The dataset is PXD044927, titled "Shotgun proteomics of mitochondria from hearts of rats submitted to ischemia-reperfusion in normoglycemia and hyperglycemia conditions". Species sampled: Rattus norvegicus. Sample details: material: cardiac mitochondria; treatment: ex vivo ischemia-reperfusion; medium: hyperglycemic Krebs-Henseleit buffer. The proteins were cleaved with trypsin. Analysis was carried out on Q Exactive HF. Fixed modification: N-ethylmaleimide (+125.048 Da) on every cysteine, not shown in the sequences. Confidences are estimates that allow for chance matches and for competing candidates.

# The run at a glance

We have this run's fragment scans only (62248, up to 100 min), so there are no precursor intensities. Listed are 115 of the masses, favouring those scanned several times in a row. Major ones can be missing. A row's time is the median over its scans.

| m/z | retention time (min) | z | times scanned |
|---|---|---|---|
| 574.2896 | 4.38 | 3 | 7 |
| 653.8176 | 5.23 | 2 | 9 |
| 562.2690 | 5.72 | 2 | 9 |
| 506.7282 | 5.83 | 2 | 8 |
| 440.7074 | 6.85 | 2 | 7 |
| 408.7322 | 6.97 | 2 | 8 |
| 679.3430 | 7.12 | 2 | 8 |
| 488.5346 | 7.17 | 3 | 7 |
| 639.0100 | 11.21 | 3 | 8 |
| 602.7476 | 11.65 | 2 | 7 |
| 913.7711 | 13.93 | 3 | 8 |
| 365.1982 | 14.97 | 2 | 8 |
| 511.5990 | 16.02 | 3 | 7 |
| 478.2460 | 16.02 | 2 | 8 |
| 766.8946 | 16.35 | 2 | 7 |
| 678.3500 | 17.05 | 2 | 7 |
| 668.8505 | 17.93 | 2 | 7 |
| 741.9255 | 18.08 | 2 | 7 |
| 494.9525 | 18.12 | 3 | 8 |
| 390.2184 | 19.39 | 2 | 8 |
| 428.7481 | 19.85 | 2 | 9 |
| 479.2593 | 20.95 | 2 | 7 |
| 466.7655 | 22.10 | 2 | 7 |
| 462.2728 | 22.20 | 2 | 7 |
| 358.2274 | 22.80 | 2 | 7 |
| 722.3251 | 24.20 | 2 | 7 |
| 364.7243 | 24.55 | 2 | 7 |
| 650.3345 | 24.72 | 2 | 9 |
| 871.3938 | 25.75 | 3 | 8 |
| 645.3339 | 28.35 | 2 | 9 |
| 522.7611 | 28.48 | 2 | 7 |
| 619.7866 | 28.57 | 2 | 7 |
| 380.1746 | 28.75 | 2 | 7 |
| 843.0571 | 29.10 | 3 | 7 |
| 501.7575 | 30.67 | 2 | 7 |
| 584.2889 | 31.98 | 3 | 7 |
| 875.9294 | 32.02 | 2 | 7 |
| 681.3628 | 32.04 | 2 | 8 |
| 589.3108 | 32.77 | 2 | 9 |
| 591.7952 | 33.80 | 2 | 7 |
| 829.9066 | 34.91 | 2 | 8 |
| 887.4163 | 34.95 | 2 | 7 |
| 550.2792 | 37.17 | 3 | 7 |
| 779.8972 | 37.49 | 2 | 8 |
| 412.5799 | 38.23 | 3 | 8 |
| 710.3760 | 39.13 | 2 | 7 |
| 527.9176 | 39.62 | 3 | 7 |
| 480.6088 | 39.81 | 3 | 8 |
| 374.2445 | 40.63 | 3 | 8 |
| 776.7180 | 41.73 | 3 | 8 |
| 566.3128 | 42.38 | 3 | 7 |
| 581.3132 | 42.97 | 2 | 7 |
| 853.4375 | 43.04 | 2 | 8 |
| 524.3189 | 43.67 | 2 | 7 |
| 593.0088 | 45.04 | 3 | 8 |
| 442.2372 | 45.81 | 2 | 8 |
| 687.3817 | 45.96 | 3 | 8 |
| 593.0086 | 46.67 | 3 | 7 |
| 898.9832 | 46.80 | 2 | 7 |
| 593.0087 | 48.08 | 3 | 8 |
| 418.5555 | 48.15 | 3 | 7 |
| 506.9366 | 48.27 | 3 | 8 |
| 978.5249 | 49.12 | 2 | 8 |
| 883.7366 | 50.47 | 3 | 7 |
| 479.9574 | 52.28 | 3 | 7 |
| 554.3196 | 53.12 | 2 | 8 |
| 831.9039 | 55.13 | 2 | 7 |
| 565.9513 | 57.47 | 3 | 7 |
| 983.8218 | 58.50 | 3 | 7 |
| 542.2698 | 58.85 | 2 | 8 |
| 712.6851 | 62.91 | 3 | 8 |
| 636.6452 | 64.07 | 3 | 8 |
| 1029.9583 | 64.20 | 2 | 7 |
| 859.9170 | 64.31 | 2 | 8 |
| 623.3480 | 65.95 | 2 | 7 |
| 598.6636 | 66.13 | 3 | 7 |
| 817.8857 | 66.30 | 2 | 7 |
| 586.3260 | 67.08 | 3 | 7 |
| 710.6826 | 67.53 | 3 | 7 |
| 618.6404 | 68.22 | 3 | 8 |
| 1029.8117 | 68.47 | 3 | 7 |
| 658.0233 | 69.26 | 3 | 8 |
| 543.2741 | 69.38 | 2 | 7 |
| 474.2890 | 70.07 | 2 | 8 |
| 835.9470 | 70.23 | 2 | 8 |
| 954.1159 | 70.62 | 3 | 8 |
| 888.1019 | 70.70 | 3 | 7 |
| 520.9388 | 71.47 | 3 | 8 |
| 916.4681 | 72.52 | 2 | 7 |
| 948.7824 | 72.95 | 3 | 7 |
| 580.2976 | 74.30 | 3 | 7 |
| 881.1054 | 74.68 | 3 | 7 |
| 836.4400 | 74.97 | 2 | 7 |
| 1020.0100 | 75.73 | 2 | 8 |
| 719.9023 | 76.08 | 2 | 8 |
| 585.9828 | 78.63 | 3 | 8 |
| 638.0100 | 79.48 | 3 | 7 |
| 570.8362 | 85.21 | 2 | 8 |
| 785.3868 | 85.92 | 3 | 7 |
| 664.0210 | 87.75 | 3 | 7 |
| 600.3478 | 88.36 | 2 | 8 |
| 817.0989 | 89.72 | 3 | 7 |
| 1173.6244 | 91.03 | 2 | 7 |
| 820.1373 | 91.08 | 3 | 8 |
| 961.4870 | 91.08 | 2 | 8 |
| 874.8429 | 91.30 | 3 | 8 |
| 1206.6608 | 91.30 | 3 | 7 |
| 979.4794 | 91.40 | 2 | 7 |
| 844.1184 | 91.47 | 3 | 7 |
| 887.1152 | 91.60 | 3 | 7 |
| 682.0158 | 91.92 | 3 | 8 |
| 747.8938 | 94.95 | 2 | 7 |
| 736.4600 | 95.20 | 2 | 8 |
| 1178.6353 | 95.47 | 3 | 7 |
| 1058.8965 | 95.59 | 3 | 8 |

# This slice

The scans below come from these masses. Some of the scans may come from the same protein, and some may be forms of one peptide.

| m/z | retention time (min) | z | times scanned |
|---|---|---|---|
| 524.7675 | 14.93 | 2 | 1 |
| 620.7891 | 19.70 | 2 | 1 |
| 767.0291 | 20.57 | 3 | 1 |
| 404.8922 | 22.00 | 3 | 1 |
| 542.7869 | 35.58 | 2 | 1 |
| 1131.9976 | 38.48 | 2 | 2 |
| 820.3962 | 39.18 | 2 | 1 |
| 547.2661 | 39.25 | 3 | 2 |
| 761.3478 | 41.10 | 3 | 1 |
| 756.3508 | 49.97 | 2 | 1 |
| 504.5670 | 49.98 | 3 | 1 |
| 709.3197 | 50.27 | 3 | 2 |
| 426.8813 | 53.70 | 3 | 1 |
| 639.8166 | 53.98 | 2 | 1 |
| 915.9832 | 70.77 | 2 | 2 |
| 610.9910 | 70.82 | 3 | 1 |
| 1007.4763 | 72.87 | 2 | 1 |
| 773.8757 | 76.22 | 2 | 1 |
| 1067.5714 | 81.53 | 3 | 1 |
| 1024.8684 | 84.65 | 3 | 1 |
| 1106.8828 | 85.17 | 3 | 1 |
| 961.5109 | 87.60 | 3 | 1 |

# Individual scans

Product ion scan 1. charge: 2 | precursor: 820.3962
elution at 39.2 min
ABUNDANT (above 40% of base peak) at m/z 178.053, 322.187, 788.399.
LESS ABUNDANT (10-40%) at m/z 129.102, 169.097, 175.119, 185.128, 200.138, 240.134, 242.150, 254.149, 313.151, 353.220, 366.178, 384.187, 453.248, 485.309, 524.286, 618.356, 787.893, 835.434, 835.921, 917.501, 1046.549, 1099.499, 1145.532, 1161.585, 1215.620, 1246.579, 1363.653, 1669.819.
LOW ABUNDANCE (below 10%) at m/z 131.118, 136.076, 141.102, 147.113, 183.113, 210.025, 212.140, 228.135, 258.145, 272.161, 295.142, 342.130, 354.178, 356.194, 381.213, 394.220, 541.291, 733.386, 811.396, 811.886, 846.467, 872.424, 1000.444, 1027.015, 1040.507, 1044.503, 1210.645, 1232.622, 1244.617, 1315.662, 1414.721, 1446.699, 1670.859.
Possible sequences:
1) KGAHFVQLCCQR (prob. 90%)
From: Methylcrotonoyl-CoA carboxylase beta chain, mitochondrial (Mccc2, Q5XIT9)
Interpreted peaks: 169.097 b2-NH3 | 175.119 y1 | 240.134 b3-NH3 | 394.220 b4 | 541.291 b5 | 811.396 precursor-H2O(2+) | 811.886 precursor-NH3(2+) | 1000.444 y6 | 1099.499 y7 | 1246.579 y8
Likely also present: KM(ox)MADEALDSGLVSR, 2+, precursor 819.89. Ions: 618.356 y6 | 733.386 y7 | 846.467 y8 | 1046.549 y10 | 1161.585 y11 | 1232.622 y12 | 1363.653 y13

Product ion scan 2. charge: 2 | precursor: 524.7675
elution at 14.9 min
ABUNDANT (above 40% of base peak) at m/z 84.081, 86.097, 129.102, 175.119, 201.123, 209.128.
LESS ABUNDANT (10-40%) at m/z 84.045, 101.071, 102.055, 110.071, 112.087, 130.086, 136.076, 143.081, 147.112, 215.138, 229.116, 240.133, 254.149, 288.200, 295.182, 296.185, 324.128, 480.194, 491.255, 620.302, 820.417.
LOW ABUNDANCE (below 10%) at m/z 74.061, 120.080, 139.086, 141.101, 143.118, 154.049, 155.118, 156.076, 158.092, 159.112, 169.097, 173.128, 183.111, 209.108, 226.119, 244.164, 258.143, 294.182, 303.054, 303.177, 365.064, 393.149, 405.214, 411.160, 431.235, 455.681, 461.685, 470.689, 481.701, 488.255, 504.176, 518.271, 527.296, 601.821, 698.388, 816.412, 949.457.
Possible sequences:
1) VESLESQTR (prob. 75%)
From: C-Jun-amino-terminal kinase-interacting protein 4 (Spag9, A0A0G2K6E8), if the peptide is right
Interpreted peaks: 74.061 immonium T | 84.045 immonium E-H2O | 86.097 immonium L/I | 101.071 immonium Q | 102.055 immonium E | 112.087 immonium R-NH3 | 158.092 y1-NH3 | 175.119 y1 | 201.123 a2 | 229.116 b2 | 491.255 y4 | 620.302 y5 | 820.417 y7 | 949.457 y8

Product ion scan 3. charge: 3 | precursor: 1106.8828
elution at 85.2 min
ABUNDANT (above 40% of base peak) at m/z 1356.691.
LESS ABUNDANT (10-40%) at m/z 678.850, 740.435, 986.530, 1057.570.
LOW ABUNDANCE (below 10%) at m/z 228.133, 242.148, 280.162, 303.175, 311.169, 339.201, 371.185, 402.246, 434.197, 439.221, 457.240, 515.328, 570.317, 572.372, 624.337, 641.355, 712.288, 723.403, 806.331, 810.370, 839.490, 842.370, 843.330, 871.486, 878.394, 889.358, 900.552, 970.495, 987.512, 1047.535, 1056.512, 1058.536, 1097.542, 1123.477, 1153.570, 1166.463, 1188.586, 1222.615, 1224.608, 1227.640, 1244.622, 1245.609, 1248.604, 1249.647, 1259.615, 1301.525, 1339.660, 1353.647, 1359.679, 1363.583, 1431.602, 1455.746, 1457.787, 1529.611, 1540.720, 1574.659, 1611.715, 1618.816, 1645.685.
Possible sequences:
1) NITQIAVVMGSCTAGGAYVPAMADENIIVQR via the M+1 peak (prob. 99%)
From: Methylcrotonoyl-CoA carboxylase beta chain, mitochondrial (Mccc2, Q5XIT9)
Interpreted peaks: 228.133 b2 | 242.148 internal QI | 303.175 y2 | 311.169 b3-H2O | 402.246 y3 | 439.221 b4-H2O | 457.240 b4 | 515.328 y4 | 570.317 b5 | 624.337 b6-NH3 | 641.355 b6 | 678.850 y12(2+) | 723.403 b7-NH3 | 740.435 b7 | 839.490 b8 | 871.486 y7 | 986.530 y8 | 1057.570 y9 | 1097.542 b11-NH3 | 1188.586 y10 | 1259.615 y11 | 1339.660 y12-NH3 | 1356.691 y12 | 1455.746 y13 | 1611.715 b16-NH3 | 1618.816 y14

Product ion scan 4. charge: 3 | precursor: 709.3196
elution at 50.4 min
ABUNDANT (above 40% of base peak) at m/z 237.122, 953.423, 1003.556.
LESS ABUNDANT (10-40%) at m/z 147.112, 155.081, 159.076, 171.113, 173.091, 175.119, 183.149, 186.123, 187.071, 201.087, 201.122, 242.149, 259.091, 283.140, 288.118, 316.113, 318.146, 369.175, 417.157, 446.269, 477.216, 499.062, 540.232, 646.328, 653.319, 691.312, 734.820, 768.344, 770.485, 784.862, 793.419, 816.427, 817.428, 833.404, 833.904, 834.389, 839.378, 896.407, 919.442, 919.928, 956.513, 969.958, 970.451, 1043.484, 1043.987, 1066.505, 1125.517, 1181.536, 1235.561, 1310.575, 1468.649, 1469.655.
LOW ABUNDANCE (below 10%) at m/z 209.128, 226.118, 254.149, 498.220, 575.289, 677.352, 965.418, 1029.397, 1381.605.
Possible sequences:
1) AATGEEVSAEDLGGADLHCR (prob. 99%)
From: Methylcrotonoyl-CoA carboxylase beta chain, mitochondrial (Mccc2, Q5XIT9)
Interpreted peaks: 175.119 y1 | 226.118 b3-H2O | 283.140 b4-H2O | 288.118 internal TGE | 316.113 internal GEE | 417.157 internal TGEE | 477.216 y8(2+) | 540.232 y3 | 653.319 y4 | 691.312 y12(2+) | 734.820 y13(2+) | 768.344 y5 | 839.378 y6 | 896.407 y7 | 953.423 y8 | 1066.505 y9 | 1181.536 y10 | 1310.575 y11 | 1381.605 y12 | 1468.649 y13 | 1469.655 y13 13C

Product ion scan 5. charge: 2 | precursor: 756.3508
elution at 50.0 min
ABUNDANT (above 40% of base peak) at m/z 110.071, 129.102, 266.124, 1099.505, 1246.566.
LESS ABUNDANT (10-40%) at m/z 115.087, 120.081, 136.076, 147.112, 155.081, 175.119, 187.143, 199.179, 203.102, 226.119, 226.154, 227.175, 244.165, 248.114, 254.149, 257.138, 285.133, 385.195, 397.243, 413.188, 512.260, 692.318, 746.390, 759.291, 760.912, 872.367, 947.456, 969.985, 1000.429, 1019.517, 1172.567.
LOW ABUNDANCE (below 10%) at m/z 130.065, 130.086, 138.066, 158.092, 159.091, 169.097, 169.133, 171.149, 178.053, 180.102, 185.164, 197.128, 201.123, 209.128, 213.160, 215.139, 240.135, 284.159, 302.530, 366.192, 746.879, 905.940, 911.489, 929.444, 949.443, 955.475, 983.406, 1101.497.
Compared with scan 1, the neutral mass is about 128.09 Da lighter. The peaks in common include that scan's y1, y6, y7 and y8. Moved by the same mass: that scan's b4 to 266.124 (b3 here).
Possible sequences:
1) GAHFVQLCCQR (prob. 99%)
From: Methylcrotonoyl-CoA carboxylase beta chain, mitochondrial (Mccc2, Q5XIT9)
Interpreted peaks: 110.071 immonium H | 120.081 immonium F | 158.092 y1-NH3 | 175.119 y1 | 248.114 b3-H2O | 257.138 internal HF-CO | 266.124 b3 | 285.133 internal HF | 385.195 a4 | 413.188 b4 | 512.260 b5 | 692.318 y9(2+) | 759.291 y4 | 872.367 y5 | 983.406 y6-NH3 | 1000.429 y6 | 1099.505 y7 | 1246.566 y8

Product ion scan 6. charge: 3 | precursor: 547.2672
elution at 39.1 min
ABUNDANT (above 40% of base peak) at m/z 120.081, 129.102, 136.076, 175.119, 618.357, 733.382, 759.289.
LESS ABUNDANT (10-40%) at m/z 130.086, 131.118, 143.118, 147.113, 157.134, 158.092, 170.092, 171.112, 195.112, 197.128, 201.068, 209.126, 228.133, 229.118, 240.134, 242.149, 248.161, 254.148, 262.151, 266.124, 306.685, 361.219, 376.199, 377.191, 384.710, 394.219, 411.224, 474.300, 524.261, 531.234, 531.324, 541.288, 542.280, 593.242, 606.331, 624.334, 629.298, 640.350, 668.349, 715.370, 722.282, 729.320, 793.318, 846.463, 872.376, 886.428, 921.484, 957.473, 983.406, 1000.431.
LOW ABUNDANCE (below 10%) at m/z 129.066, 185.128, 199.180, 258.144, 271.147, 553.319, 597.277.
Same neutral mass as scan 1, in a different charge state and at about the same time. Shared peaks include scan 1's b4, b5, y1 and y6.
Possible sequences:
1) KGAHFVQLCCQR (prob. 99%)
From: Methylcrotonoyl-CoA carboxylase beta chain, mitochondrial (Mccc2, Q5XIT9)
Interpreted peaks: 120.081 b3-H2O(2+) | 158.092 y1-NH3 | 175.119 y1 | 240.134 b3-NH3 | 266.124 y3(2+) | 271.147 b5(2+) | 376.199 b7-NH3(2+) | 377.191 b4-NH3 | 384.710 b7(2+) | 394.219 b4 | 524.261 b5-NH3 | 531.234 y3 | 541.288 b5 | 640.350 b6 | 759.289 y4 | 872.376 y5 | 983.406 y6-NH3 | 1000.431 y6

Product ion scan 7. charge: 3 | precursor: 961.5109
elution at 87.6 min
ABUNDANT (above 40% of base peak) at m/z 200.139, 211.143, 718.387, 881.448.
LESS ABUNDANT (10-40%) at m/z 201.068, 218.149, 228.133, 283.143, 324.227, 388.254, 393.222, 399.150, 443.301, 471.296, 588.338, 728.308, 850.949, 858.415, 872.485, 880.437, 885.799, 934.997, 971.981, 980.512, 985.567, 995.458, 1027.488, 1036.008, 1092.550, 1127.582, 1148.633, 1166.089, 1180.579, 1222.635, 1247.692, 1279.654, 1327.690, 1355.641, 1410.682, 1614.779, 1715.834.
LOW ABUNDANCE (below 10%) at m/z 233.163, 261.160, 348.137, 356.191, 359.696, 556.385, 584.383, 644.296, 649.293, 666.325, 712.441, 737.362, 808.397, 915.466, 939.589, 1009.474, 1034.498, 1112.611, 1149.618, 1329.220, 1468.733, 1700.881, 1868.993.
Possible sequences:
1) NIPLLFLQNITGFMVGKDYEAEGIAK via the M+1 peak (prob. 99%)
From: Methylcrotonoyl-CoA carboxylase beta chain, mitochondrial (Mccc2, Q5XIT9)
Interpreted peaks: 200.139 a2 | 218.149 y2 | 228.133 b2 | 324.227 internal IPL | 356.191 internal LQN | 388.254 y4 | 471.296 internal PLLF | 588.338 y6 | 712.441 internal PLLFLQ | 858.415 y16(2+) | 880.437 y8 | 881.448 y8 13C | 971.981 y18(2+) | 995.458 y9 | 1027.488 y19-NH3(2+) | 1036.008 y19(2+) | 1092.550 y20(2+) | 1166.089 y21(2+) | 1180.579 y11 | 1222.635 y22(2+) | 1279.654 y12 | 1327.690 y24(2+) | 1410.682 y13 | 1614.779 y15 | 1715.834 y16

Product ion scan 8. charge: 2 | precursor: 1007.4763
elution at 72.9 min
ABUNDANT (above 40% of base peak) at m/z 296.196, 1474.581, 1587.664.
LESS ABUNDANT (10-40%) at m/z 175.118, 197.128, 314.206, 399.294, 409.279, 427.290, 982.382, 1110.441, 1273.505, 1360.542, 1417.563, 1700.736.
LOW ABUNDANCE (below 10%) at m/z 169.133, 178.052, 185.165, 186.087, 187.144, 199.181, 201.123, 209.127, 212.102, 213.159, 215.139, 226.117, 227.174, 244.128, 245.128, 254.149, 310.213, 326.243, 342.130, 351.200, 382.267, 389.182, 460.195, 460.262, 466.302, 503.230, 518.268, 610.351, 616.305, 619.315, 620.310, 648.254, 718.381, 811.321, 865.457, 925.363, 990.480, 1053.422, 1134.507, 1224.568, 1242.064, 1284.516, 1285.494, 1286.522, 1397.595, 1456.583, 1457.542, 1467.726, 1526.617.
Possible sequences:
1) ITVIIGGSYGAGNYGMCGR (prob. 99%)
From: Methylcrotonoyl-CoA carboxylase beta chain, mitochondrial (Mccc2, Q5XIT9)
Interpreted peaks: 175.118 y1 | 185.165 internal VI-CO | 186.087 internal GAG | 187.144 a2 | 197.128 b2-H2O | 199.181 internal II-CO | 201.123 internal TV | 213.159 internal VI | 215.139 b2 | 227.174 internal II | 296.196 b3-H2O | 314.206 b3 | 326.243 internal VII | 399.294 a4 | 409.279 b4-H2O | 427.290 b4 | 460.195 y3 | 648.254 y5 | 811.321 y6 | 925.363 y7 | 982.382 y8 | 1053.422 y9 | 1110.441 y10 | 1273.505 y11 | 1360.542 y12 | 1417.563 y13 | 1457.542 y14-NH3 | 1474.581 y14 | 1587.664 y15 | 1700.736 y16

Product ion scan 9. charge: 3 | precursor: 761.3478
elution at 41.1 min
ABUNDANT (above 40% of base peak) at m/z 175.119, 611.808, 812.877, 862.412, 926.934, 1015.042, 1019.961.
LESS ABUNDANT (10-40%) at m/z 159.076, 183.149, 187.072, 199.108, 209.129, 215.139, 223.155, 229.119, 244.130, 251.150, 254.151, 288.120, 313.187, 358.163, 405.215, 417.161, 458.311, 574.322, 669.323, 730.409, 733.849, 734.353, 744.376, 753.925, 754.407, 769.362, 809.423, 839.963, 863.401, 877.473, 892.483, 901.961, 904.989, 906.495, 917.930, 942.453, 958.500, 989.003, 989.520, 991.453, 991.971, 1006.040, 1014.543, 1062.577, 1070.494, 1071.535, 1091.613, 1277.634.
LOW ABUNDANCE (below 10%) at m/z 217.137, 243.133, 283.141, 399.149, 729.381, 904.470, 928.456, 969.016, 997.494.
Relative to scan 4, this peptide measures about 156.08 Da heavier. Recurring here: that scan's y1. Shifted by that mass, divided by the ion's charge: that scan's y12(2+) to 769.362 (y13(2+) here), y13(2+) to 812.877 (y14(2+) here).
Possible sequences:
1) AATGEEVSAEDLGGADLHCRR (prob. 90%)
From: Methylcrotonoyl-CoA carboxylase beta chain, mitochondrial (Mccc2, Q5XIT9)
Interpreted peaks: 159.076 internal TG | 175.119 y1 | 187.072 internal GE | 223.155 internal LH-CO | 229.119 internal EV | 244.130 b3 | 251.150 internal LH | 283.141 b4-H2O | 288.120 internal TGE | 358.163 internal EEV | 405.215 y5(2+) | 417.161 internal TGEE | 611.808 y10(2+) | 669.323 y11(2+) | 733.849 y12(2+) | 734.353 y12(2+) 13C | 769.362 y13(2+) | 809.423 y5 | 812.877 y14(2+) | 862.412 y15(2+) | 917.930 y16-H2O(2+) | 926.934 y16(2+) | 991.453 y17(2+) | 1019.961 y18(2+) | 1070.494 y19(2+)

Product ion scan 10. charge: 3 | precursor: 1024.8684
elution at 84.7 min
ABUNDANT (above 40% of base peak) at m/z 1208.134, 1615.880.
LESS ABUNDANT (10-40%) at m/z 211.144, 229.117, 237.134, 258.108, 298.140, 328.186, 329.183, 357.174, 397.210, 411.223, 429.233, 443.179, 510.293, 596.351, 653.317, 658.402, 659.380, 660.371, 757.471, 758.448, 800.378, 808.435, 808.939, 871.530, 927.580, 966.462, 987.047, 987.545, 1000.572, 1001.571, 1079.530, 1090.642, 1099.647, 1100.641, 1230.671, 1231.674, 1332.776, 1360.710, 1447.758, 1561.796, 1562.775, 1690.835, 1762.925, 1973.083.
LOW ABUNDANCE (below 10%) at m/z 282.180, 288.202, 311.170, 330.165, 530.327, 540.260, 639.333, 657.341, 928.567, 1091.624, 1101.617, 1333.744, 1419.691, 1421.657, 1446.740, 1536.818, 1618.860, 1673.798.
Possible sequences:
1) LDVTVEPSEEPLFPADELYGIVGANLKR via the M+1 peak (prob. 90%)
From: Methylcrotonoyl-CoA carboxylase beta chain, mitochondrial (Mccc2, Q5XIT9)
Interpreted peaks: 229.117 b2 | 328.186 b3 | 330.165 internal TVE | 411.223 b4-H2O | 429.233 b4 | 443.179 internal EPSE | 510.293 b5-H2O | 639.333 b6-H2O | 653.317 internal PSEEPL | 657.341 b6 | 658.402 y6 | 757.471 y7 | 808.435 y15(2+) | 808.939 y15(2+) 13C | 927.580 y9 | 987.047 y18(2+) | 987.545 y18(2+) 13C | 1090.642 y10 | 1208.134 y22(2+) | 1332.776 y12 | 1615.880 y15 | 1762.925 y16 | 1973.083 y18

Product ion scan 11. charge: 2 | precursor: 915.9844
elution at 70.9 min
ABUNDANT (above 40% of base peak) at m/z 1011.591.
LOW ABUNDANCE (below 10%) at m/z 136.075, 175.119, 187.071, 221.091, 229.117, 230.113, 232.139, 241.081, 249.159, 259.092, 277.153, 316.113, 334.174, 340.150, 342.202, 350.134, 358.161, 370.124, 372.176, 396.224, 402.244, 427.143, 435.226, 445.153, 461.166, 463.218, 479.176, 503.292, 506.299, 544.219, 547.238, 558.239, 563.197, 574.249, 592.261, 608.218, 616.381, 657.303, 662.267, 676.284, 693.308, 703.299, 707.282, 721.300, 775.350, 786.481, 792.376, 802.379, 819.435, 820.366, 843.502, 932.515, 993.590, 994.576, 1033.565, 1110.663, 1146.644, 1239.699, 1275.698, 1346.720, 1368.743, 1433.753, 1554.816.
Possible sequences:
1) LYGEEEVPAGGIITGIGR (prob. 99%)
From: Methylcrotonoyl-CoA carboxylase beta chain, mitochondrial (Mccc2, Q5XIT9)
Interpreted peaks: 136.075 immonium Y | 175.119 y1 | 187.071 internal GE | 221.091 internal YG | 229.117 internal EV | 232.139 y2 | 241.081 internal EE-H2O | 249.159 a2 | 259.092 internal EE | 277.153 b2 | 316.113 internal GEE | 334.174 b3 | 340.150 internal EEV-H2O | 350.134 internal YGE | 358.161 internal EEV | 396.224 internal PAGGI | 402.244 y4 | 435.226 a4 | 445.153 internal GEEE | 463.218 b4 | 479.176 internal YGEE | 503.292 y5 | 506.299 y11(2+) | 574.249 b5-H2O | 592.261 b5 | 616.381 y6 | 693.308 a6 | 721.300 b6 | 786.481 y8 | 792.376 a7 | 820.366 b7 | 843.502 y9 | 993.590 y11-H2O | 1011.591 y11 | 1110.663 y12 | 1239.699 y13 | 1368.743 y14 | 1554.816 y16

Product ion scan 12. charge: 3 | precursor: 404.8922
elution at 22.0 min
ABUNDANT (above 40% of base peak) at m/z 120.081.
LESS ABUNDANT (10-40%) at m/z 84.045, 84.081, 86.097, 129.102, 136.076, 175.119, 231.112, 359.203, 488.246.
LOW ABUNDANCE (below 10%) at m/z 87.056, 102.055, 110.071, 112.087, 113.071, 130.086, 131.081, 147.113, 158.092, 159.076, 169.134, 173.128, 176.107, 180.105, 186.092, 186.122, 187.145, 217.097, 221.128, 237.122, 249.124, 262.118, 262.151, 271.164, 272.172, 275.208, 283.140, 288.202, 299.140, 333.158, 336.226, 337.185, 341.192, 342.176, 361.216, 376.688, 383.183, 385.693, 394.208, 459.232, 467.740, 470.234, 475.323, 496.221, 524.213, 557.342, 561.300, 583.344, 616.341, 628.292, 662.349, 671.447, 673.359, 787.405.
Possible sequences:
1) GGTYYPVTVKK (prob. 90%)
From: Methylcrotonoyl-CoA carboxylase beta chain, mitochondrial (Mccc2, Q5XIT9)
Interpreted peaks: 84.081 immonium K-NH3 | 87.056 a2 | 129.102 y1-H2O | 130.086 y1-NH3 | 136.076 immonium Y | 147.113 y1 | 275.208 y2 | 336.226 y6(2+) | 475.323 y4 | 524.213 b5-H2O | 671.447 y6
Likely also present: EFFNGKEPSR, 3+, precursor 404.20. Ions: 175.119 y1 | 262.151 y2 | 359.203 y3 | 488.246 y4 | 616.341 y5 | 673.359 y6 | 787.405 y7

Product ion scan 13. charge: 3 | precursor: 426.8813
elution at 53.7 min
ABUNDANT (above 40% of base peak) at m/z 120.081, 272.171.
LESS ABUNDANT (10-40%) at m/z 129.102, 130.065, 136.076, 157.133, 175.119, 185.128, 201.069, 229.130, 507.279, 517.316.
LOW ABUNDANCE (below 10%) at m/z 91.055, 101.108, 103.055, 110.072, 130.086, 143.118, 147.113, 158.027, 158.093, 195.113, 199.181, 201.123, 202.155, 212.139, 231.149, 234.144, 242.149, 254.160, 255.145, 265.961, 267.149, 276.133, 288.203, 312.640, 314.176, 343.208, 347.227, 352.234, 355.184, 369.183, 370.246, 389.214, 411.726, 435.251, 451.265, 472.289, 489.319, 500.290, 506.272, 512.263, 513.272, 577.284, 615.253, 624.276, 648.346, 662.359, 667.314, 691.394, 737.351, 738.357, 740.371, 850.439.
Possible sequences:
1) KLQFFCDPR (prob. 99%)
From: Acylglycerol kinase, mitochondrial (Agk, D3Z9L0)
Interpreted peaks: 101.108 a1 | 120.081 immonium F | 158.093 y1-NH3 | 175.119 y1 | 242.149 internal LQ | 254.160 y2-H2O | 255.145 y2-NH3 | 272.171 y2 | 276.133 internal QF | 352.234 b3-H2O | 369.183 y3-H2O | 370.246 b3 | 489.319 a4 | 500.290 b4-NH3 | 517.316 b4 | 615.253 y4

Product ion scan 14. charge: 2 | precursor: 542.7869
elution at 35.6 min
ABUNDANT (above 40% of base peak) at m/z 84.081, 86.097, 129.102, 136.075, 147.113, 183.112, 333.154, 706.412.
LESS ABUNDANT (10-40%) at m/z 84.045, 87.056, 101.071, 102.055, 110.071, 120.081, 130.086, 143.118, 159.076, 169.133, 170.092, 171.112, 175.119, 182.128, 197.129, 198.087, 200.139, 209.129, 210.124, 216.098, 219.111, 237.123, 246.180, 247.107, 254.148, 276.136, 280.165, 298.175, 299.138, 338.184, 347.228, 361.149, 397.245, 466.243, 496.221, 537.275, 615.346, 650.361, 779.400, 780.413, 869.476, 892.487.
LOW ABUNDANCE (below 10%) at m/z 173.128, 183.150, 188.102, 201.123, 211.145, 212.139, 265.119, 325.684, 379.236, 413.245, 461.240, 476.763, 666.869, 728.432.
Possible sequences:
1) GGTYYPVTVK (prob. 99%)
From: Methylcrotonoyl-CoA carboxylase beta chain, mitochondrial (Mccc2, Q5XIT9)
Interpreted peaks: 84.081 immonium K-NH3 | 87.056 a2 | 129.102 y1-H2O | 130.086 y1-NH3 | 136.075 immonium Y | 147.113 y1 | 188.102 a3 | 198.087 b3-H2O | 216.098 b3 | 246.180 y2 | 280.165 internal PVT-H2O | 298.175 internal PVT | 347.228 y3 | 361.149 b4-H2O | 397.245 internal PVTV | 461.240 internal YPVT | 476.763 y8-H2O(2+) | 706.412 y6 | 869.476 y7
Likely also present: QVAGTM(ox)KLELAQYR, 3+, precursor 541.96. Ions: 175.119 y1 | 338.184 y2 | 466.243 y3 | 537.275 y4 | 650.361 y5 | 779.400 y6 | 892.487 y7

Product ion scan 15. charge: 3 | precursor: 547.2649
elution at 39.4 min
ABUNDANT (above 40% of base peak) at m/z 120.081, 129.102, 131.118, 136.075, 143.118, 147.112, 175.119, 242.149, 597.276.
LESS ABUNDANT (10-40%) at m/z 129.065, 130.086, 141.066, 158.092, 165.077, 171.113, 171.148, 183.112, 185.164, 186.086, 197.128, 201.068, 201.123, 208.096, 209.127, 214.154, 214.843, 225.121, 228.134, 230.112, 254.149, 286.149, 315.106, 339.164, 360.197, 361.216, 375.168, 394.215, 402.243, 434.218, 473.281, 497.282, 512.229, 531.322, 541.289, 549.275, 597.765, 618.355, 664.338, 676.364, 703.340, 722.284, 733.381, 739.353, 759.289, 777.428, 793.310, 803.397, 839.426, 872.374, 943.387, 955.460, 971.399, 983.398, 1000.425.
Same neutral mass as scan 1, at another charge and at about the same time. Recurring here: scan 1's b4, b5, y1 and y6.
Possible sequences:
1) KGAHFVQLCCQR (prob. 99%)
From: Methylcrotonoyl-CoA carboxylase beta chain, mitochondrial (Mccc2, Q5XIT9)
Interpreted peaks: 120.081 b3-H2O(2+) | 158.092 y1-NH3 | 175.119 y1 | 286.149 y2-NH3 | 394.215 b4 | 541.289 b5 | 759.289 y4 | 872.374 y5 | 983.398 y6-NH3 | 1000.425 y6

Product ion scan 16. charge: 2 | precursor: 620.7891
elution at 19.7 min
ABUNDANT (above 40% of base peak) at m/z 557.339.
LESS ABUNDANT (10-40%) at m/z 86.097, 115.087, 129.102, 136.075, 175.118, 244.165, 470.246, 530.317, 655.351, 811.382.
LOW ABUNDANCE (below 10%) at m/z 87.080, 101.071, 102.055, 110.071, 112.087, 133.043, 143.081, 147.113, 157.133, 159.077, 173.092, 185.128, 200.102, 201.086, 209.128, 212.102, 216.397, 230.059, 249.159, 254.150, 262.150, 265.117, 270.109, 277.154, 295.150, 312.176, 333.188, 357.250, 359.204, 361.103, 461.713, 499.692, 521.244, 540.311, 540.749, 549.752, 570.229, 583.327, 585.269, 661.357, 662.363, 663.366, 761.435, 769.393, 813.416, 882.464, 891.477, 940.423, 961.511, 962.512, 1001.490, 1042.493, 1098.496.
Possible sequences:
1) AAGTECLHASR (prob. 99%)
From: Acylglycerol kinase, mitochondrial (Agk, D3Z9L0)
Interpreted peaks: 86.097 immonium L/I | 102.055 immonium E | 110.071 immonium H | 112.087 immonium R-NH3 | 115.087 a2 | 143.081 b2 | 175.118 y1 | 200.102 b3 | 262.150 y2 | 333.188 y3 | 461.713 y7-H2O(2+) | 470.246 y4 | 521.244 y8(2+) | 540.749 y9-H2O(2+) | 549.752 y9(2+) | 583.327 y5 | 585.269 y10(2+) | 811.382 y6 | 940.423 y7 | 1098.496 y9

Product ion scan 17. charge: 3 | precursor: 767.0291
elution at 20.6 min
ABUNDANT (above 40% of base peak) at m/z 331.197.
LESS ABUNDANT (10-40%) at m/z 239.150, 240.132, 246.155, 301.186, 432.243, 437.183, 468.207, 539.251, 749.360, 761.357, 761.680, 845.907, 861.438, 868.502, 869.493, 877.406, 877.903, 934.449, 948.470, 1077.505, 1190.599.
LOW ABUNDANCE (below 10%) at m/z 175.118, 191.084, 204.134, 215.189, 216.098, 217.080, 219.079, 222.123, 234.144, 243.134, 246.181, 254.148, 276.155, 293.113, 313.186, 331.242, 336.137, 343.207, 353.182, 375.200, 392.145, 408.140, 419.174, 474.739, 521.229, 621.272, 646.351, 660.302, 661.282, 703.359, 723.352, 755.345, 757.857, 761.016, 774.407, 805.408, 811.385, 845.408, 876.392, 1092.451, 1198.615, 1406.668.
Possible sequences: unidentified

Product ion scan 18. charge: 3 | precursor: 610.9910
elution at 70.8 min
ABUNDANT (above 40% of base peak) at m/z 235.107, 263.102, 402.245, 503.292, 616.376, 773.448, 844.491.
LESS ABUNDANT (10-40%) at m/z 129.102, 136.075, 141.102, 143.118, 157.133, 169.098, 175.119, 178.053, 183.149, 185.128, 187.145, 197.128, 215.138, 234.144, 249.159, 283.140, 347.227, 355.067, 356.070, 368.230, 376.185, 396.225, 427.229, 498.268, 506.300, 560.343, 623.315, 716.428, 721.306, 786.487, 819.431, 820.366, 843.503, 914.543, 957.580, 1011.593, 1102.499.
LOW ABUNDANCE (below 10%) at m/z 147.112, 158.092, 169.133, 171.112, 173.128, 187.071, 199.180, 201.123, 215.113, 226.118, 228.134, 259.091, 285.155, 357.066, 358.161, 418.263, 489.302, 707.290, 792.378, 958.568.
Same neutral mass as scan 11, at another charge and at about the same time. Shared peaks include scan 11's y1, y4, y5, y6, y8, y9, y11 and y11(2+).
Possible sequences:
1) LYGEEEVPAGGIITGIGR (prob. 99%)
From: Methylcrotonoyl-CoA carboxylase beta chain, mitochondrial (Mccc2, Q5XIT9)
Interpreted peaks: 136.075 immonium Y | 158.092 y1-NH3 | 175.119 y1 | 215.113 y2-NH3 | 226.118 internal PAG | 228.134 internal GGI | 249.159 a2 | 283.140 internal PAGG | 358.161 internal EEV | 396.225 internal PAGGI | 402.245 y4 | 503.292 y5 | 506.300 y11(2+) | 616.376 y6 | 721.306 b6 | 786.487 y8 | 792.378 a7 | 820.366 b7 | 843.503 y9 | 914.543 y10 | 1011.593 y11 | 1102.499 b11

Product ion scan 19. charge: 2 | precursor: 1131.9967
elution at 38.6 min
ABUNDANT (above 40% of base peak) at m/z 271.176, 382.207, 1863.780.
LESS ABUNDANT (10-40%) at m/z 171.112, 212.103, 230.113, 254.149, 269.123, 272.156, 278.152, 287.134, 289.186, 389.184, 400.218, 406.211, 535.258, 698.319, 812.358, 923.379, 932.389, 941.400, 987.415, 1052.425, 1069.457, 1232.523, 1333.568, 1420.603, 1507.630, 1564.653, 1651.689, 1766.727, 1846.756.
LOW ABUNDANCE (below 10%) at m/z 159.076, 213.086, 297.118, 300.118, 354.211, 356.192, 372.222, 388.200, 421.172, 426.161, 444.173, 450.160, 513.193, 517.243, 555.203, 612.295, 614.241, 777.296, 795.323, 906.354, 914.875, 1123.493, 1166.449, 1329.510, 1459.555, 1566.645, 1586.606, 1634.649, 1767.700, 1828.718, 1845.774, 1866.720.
Possible sequences:
1) LGTQPDSGSSTYQENYEQMK (prob. 99%)
From: Methylcrotonoyl-CoA carboxylase beta chain, mitochondrial (Mccc2, Q5XIT9)
Interpreted peaks: 159.076 internal GT | 171.112 b2 | 212.103 internal TQ-H2O | 213.086 internal PD | 230.113 internal TQ | 254.149 b3-H2O | 269.123 internal GTQ-H2O | 272.156 b3 | 278.152 y2 | 287.134 internal GTQ | 300.118 internal PDS | 372.222 a4 | 382.207 b4-H2O | 388.200 y3-H2O | 389.184 y3-NH3 | 400.218 b4 | 406.211 y3 | 421.172 internal YQE | 444.173 internal PDSGS | 517.243 y4-H2O | 535.258 y4 | 612.295 b6 | 698.319 y5 | 795.323 y6-NH3 | 812.358 y6 | 932.389 y16(2+) | 941.400 y7 | 987.415 y17-H2O(2+) | 1052.425 y8-NH3 | 1069.457 y8 | 1232.523 y9 | 1333.568 y10 | 1420.603 y11 | 1507.630 y12 | 1564.653 y13 | 1634.649 y14-NH3 | 1651.689 y14 | 1766.727 y15 | 1845.774 y16-H2O | 1846.756 y16-NH3 | 1863.780 y16

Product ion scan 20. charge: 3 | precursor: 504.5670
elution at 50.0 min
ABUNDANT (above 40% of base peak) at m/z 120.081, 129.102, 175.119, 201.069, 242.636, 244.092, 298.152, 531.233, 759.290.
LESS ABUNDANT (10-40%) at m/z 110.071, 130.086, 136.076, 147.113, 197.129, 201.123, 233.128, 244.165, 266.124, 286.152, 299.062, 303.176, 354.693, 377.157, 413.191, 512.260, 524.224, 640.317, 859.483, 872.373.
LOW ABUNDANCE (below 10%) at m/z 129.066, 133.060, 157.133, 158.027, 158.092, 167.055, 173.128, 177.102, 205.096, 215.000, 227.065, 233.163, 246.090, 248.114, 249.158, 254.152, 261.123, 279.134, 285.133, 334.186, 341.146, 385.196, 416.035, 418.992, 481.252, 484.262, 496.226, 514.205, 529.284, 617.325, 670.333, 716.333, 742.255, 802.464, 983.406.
Same neutral mass as scan 5, in a different charge state and at about the same time. Recurring here: that scan's b3, b4, b5, y1, y4 and y5.
Possible sequences:
1) GAHFVQLCCQR (prob. 99%)
From: Methylcrotonoyl-CoA carboxylase beta chain, mitochondrial (Mccc2, Q5XIT9)
Interpreted peaks: 110.071 immonium H | 120.081 immonium F | 129.066 b2 | 158.092 y1-NH3 | 175.119 y1 | 248.114 b3-H2O | 266.124 b3 | 285.133 internal HF | 286.152 y2-NH3 | 303.176 y2 | 385.196 a4 | 413.191 b4 | 484.262 a5 | 512.260 b5 | 514.205 y3-NH3 | 531.233 y3 | 640.317 b6 | 742.255 y4-NH3 | 759.290 y4 | 872.373 y5 | 983.406 y6-NH3

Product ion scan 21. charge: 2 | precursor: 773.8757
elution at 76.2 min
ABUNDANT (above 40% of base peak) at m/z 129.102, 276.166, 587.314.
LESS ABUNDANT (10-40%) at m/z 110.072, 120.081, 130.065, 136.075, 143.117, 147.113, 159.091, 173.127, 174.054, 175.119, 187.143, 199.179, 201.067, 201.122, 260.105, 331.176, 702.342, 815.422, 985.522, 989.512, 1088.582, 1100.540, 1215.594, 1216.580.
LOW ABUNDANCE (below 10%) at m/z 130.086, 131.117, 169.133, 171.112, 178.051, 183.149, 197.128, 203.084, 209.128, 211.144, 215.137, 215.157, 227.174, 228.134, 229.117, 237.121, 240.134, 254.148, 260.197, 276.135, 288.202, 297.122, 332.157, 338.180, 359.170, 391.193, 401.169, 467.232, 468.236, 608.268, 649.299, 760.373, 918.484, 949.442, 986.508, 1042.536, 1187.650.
Possible sequences:
1) LW(diox)DDGIIDPVDTR (prob. 90%)
From: Methylcrotonoyl-CoA carboxylase beta chain, mitochondrial (Mccc2, Q5XIT9)
Interpreted peaks: 159.091 immonium W | 175.119 y1 | 276.166 y2 | 332.157 b2 | 391.193 y3 | 401.169 internal DDGI | 587.314 y5 | 702.342 y6 | 815.422 y7 | 985.522 y9 | 1100.540 y10 | 1215.594 y11

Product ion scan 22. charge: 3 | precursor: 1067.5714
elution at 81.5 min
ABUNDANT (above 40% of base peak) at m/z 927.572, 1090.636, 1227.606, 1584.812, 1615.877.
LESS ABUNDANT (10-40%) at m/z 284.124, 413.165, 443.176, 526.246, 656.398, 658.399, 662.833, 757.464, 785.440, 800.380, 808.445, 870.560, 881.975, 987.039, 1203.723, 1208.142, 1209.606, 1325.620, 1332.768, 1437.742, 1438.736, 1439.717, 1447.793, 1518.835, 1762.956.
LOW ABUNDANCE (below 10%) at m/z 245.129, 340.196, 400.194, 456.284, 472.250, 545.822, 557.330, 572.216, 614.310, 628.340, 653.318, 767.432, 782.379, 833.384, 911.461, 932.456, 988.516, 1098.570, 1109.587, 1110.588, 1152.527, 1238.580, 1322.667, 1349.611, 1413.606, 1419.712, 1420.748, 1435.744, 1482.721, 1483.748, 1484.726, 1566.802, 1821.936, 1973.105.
Possible sequences:
1) KLDVTVEPSEEPLFPADELYGIVGANLKR via the M+1 peak (prob. 99%)
From: Methylcrotonoyl-CoA carboxylase beta chain, mitochondrial (Mccc2, Q5XIT9)
Interpreted peaks: 245.129 internal FP | 284.124 internal PAD | 413.165 internal PADE | 443.176 internal EPSE | 456.284 b4 | 545.822 y10(2+) | 557.330 b5 | 614.310 b11(2+) | 653.318 internal PSEEPL | 656.398 b6 | 658.399 y6 | 662.833 b12(2+) | 757.464 y7 | 767.432 b7-H2O | 785.440 b7 | 808.445 y15(2+) | 870.560 y8 | 881.975 y16(2+) | 927.572 y9 | 987.039 y18(2+) | 1090.636 y10 | 1098.570 b10 | 1203.723 y11 | 1208.142 y22(2+) | 1209.606 b11-H2O | 1227.606 b11 | 1332.768 y12 | 1437.742 b13 | 1438.736 b13 13C | 1447.793 y13 | 1518.835 y14 | 1566.802 b14-H2O | 1584.812 b14 | 1615.877 y15 | 1762.956 y16 | 1973.105 y18

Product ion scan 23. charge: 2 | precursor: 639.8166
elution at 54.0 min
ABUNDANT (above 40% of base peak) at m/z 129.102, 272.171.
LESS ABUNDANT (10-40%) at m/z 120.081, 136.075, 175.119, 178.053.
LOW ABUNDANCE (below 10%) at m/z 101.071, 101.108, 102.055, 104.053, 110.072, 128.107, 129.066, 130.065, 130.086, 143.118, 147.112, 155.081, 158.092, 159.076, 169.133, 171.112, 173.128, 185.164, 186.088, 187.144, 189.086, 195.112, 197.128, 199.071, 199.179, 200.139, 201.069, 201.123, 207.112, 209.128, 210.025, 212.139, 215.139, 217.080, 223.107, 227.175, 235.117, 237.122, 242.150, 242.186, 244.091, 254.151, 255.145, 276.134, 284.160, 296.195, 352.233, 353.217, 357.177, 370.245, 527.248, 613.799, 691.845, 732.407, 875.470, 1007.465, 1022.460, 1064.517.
Same neutral mass as scan 13, in a different charge state and at about the same time. Shared peaks include scan 13's b3, y1 and y2.
Possible sequences:
1) KLQFFCDPR (prob. 98%)
From: Acylglycerol kinase, mitochondrial (Agk, D3Z9L0)
Interpreted peaks: 101.071 immonium Q | 101.108 a1 | 120.081 immonium F | 158.092 y1-NH3 | 175.119 y1 | 242.150 internal LQ | 242.186 b2 | 255.145 y2-NH3 | 272.171 y2 | 276.134 internal QF | 352.233 b3-H2O | 353.217 b3-NH3 | 370.245 b3 | 1007.465 b7

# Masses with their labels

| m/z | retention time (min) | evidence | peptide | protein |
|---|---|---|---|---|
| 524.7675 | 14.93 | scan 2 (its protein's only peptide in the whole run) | VESLESQTR (uncertain) | Spag9, if the peptide is right (rests on one peptide) |
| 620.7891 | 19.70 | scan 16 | AAGTECLHASR | Agk |
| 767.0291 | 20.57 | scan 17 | unassigned | - |
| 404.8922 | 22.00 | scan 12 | GGTYYPVTVKK | Mccc2 |
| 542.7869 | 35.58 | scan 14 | GGTYYPVTVK | Mccc2 |
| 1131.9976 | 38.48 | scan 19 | LGTQPDSGSSTYQENYEQMK | Mccc2 |
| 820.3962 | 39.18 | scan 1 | KGAHFVQLCCQR | Mccc2 |
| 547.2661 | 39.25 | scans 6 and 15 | KGAHFVQLCCQR | Mccc2 |
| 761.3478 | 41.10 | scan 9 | AATGEEVSAEDLGGADLHCRR | Mccc2 |
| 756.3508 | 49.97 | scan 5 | GAHFVQLCCQR | Mccc2 |
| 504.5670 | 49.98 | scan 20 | GAHFVQLCCQR | Mccc2 |
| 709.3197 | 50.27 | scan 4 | AATGEEVSAEDLGGADLHCR | Mccc2 |
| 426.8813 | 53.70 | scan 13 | KLQFFCDPR | Agk |
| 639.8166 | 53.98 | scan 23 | KLQFFCDPR | Agk |
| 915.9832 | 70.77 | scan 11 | LYGEEEVPAGGIITGIGR | Mccc2 |
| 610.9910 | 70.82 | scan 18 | LYGEEEVPAGGIITGIGR | Mccc2 |
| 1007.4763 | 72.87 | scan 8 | ITVIIGGSYGAGNYGMCGR | Mccc2 |
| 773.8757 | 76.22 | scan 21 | LW(diox)DDGIIDPVDTR | Mccc2 |
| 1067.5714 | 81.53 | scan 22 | KLDVTVEPSEEPLFPADELYGIVGANLKR via the M+1 peak | Mccc2 |
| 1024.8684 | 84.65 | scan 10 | LDVTVEPSEEPLFPADELYGIVGANLKR via the M+1 peak | Mccc2 |
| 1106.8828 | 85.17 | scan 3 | NITQIAVVMGSCTAGGAYVPAMADENIIVQR via the M+1 peak | Mccc2 |
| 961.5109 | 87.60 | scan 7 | NIPLLFLQNITGFMVGKDYEAEGIAK via the M+1 peak | Mccc2 |

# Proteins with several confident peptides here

- Scans 1, 3, 4, 5, 6, 7, 8, 9, 10, 11, 12, 14, 15, 18, 19, 20, 21 and 22: 14 peptides of Methylcrotonoyl-CoA carboxylase beta chain, mitochondrial (Mccc2, Q5XIT9). These scans cover residues 31-50, 108-125, 142-152, 205-235, 249-269, 299-327, 383-420, 437-455 and 526-538 of its 563 residues.
- Scans 13, 16 and 23: 2 peptides of Acylglycerol kinase, mitochondrial (Agk, D3Z9L0). These scans cover residues 428-438 and 471-479 of its 490 residues.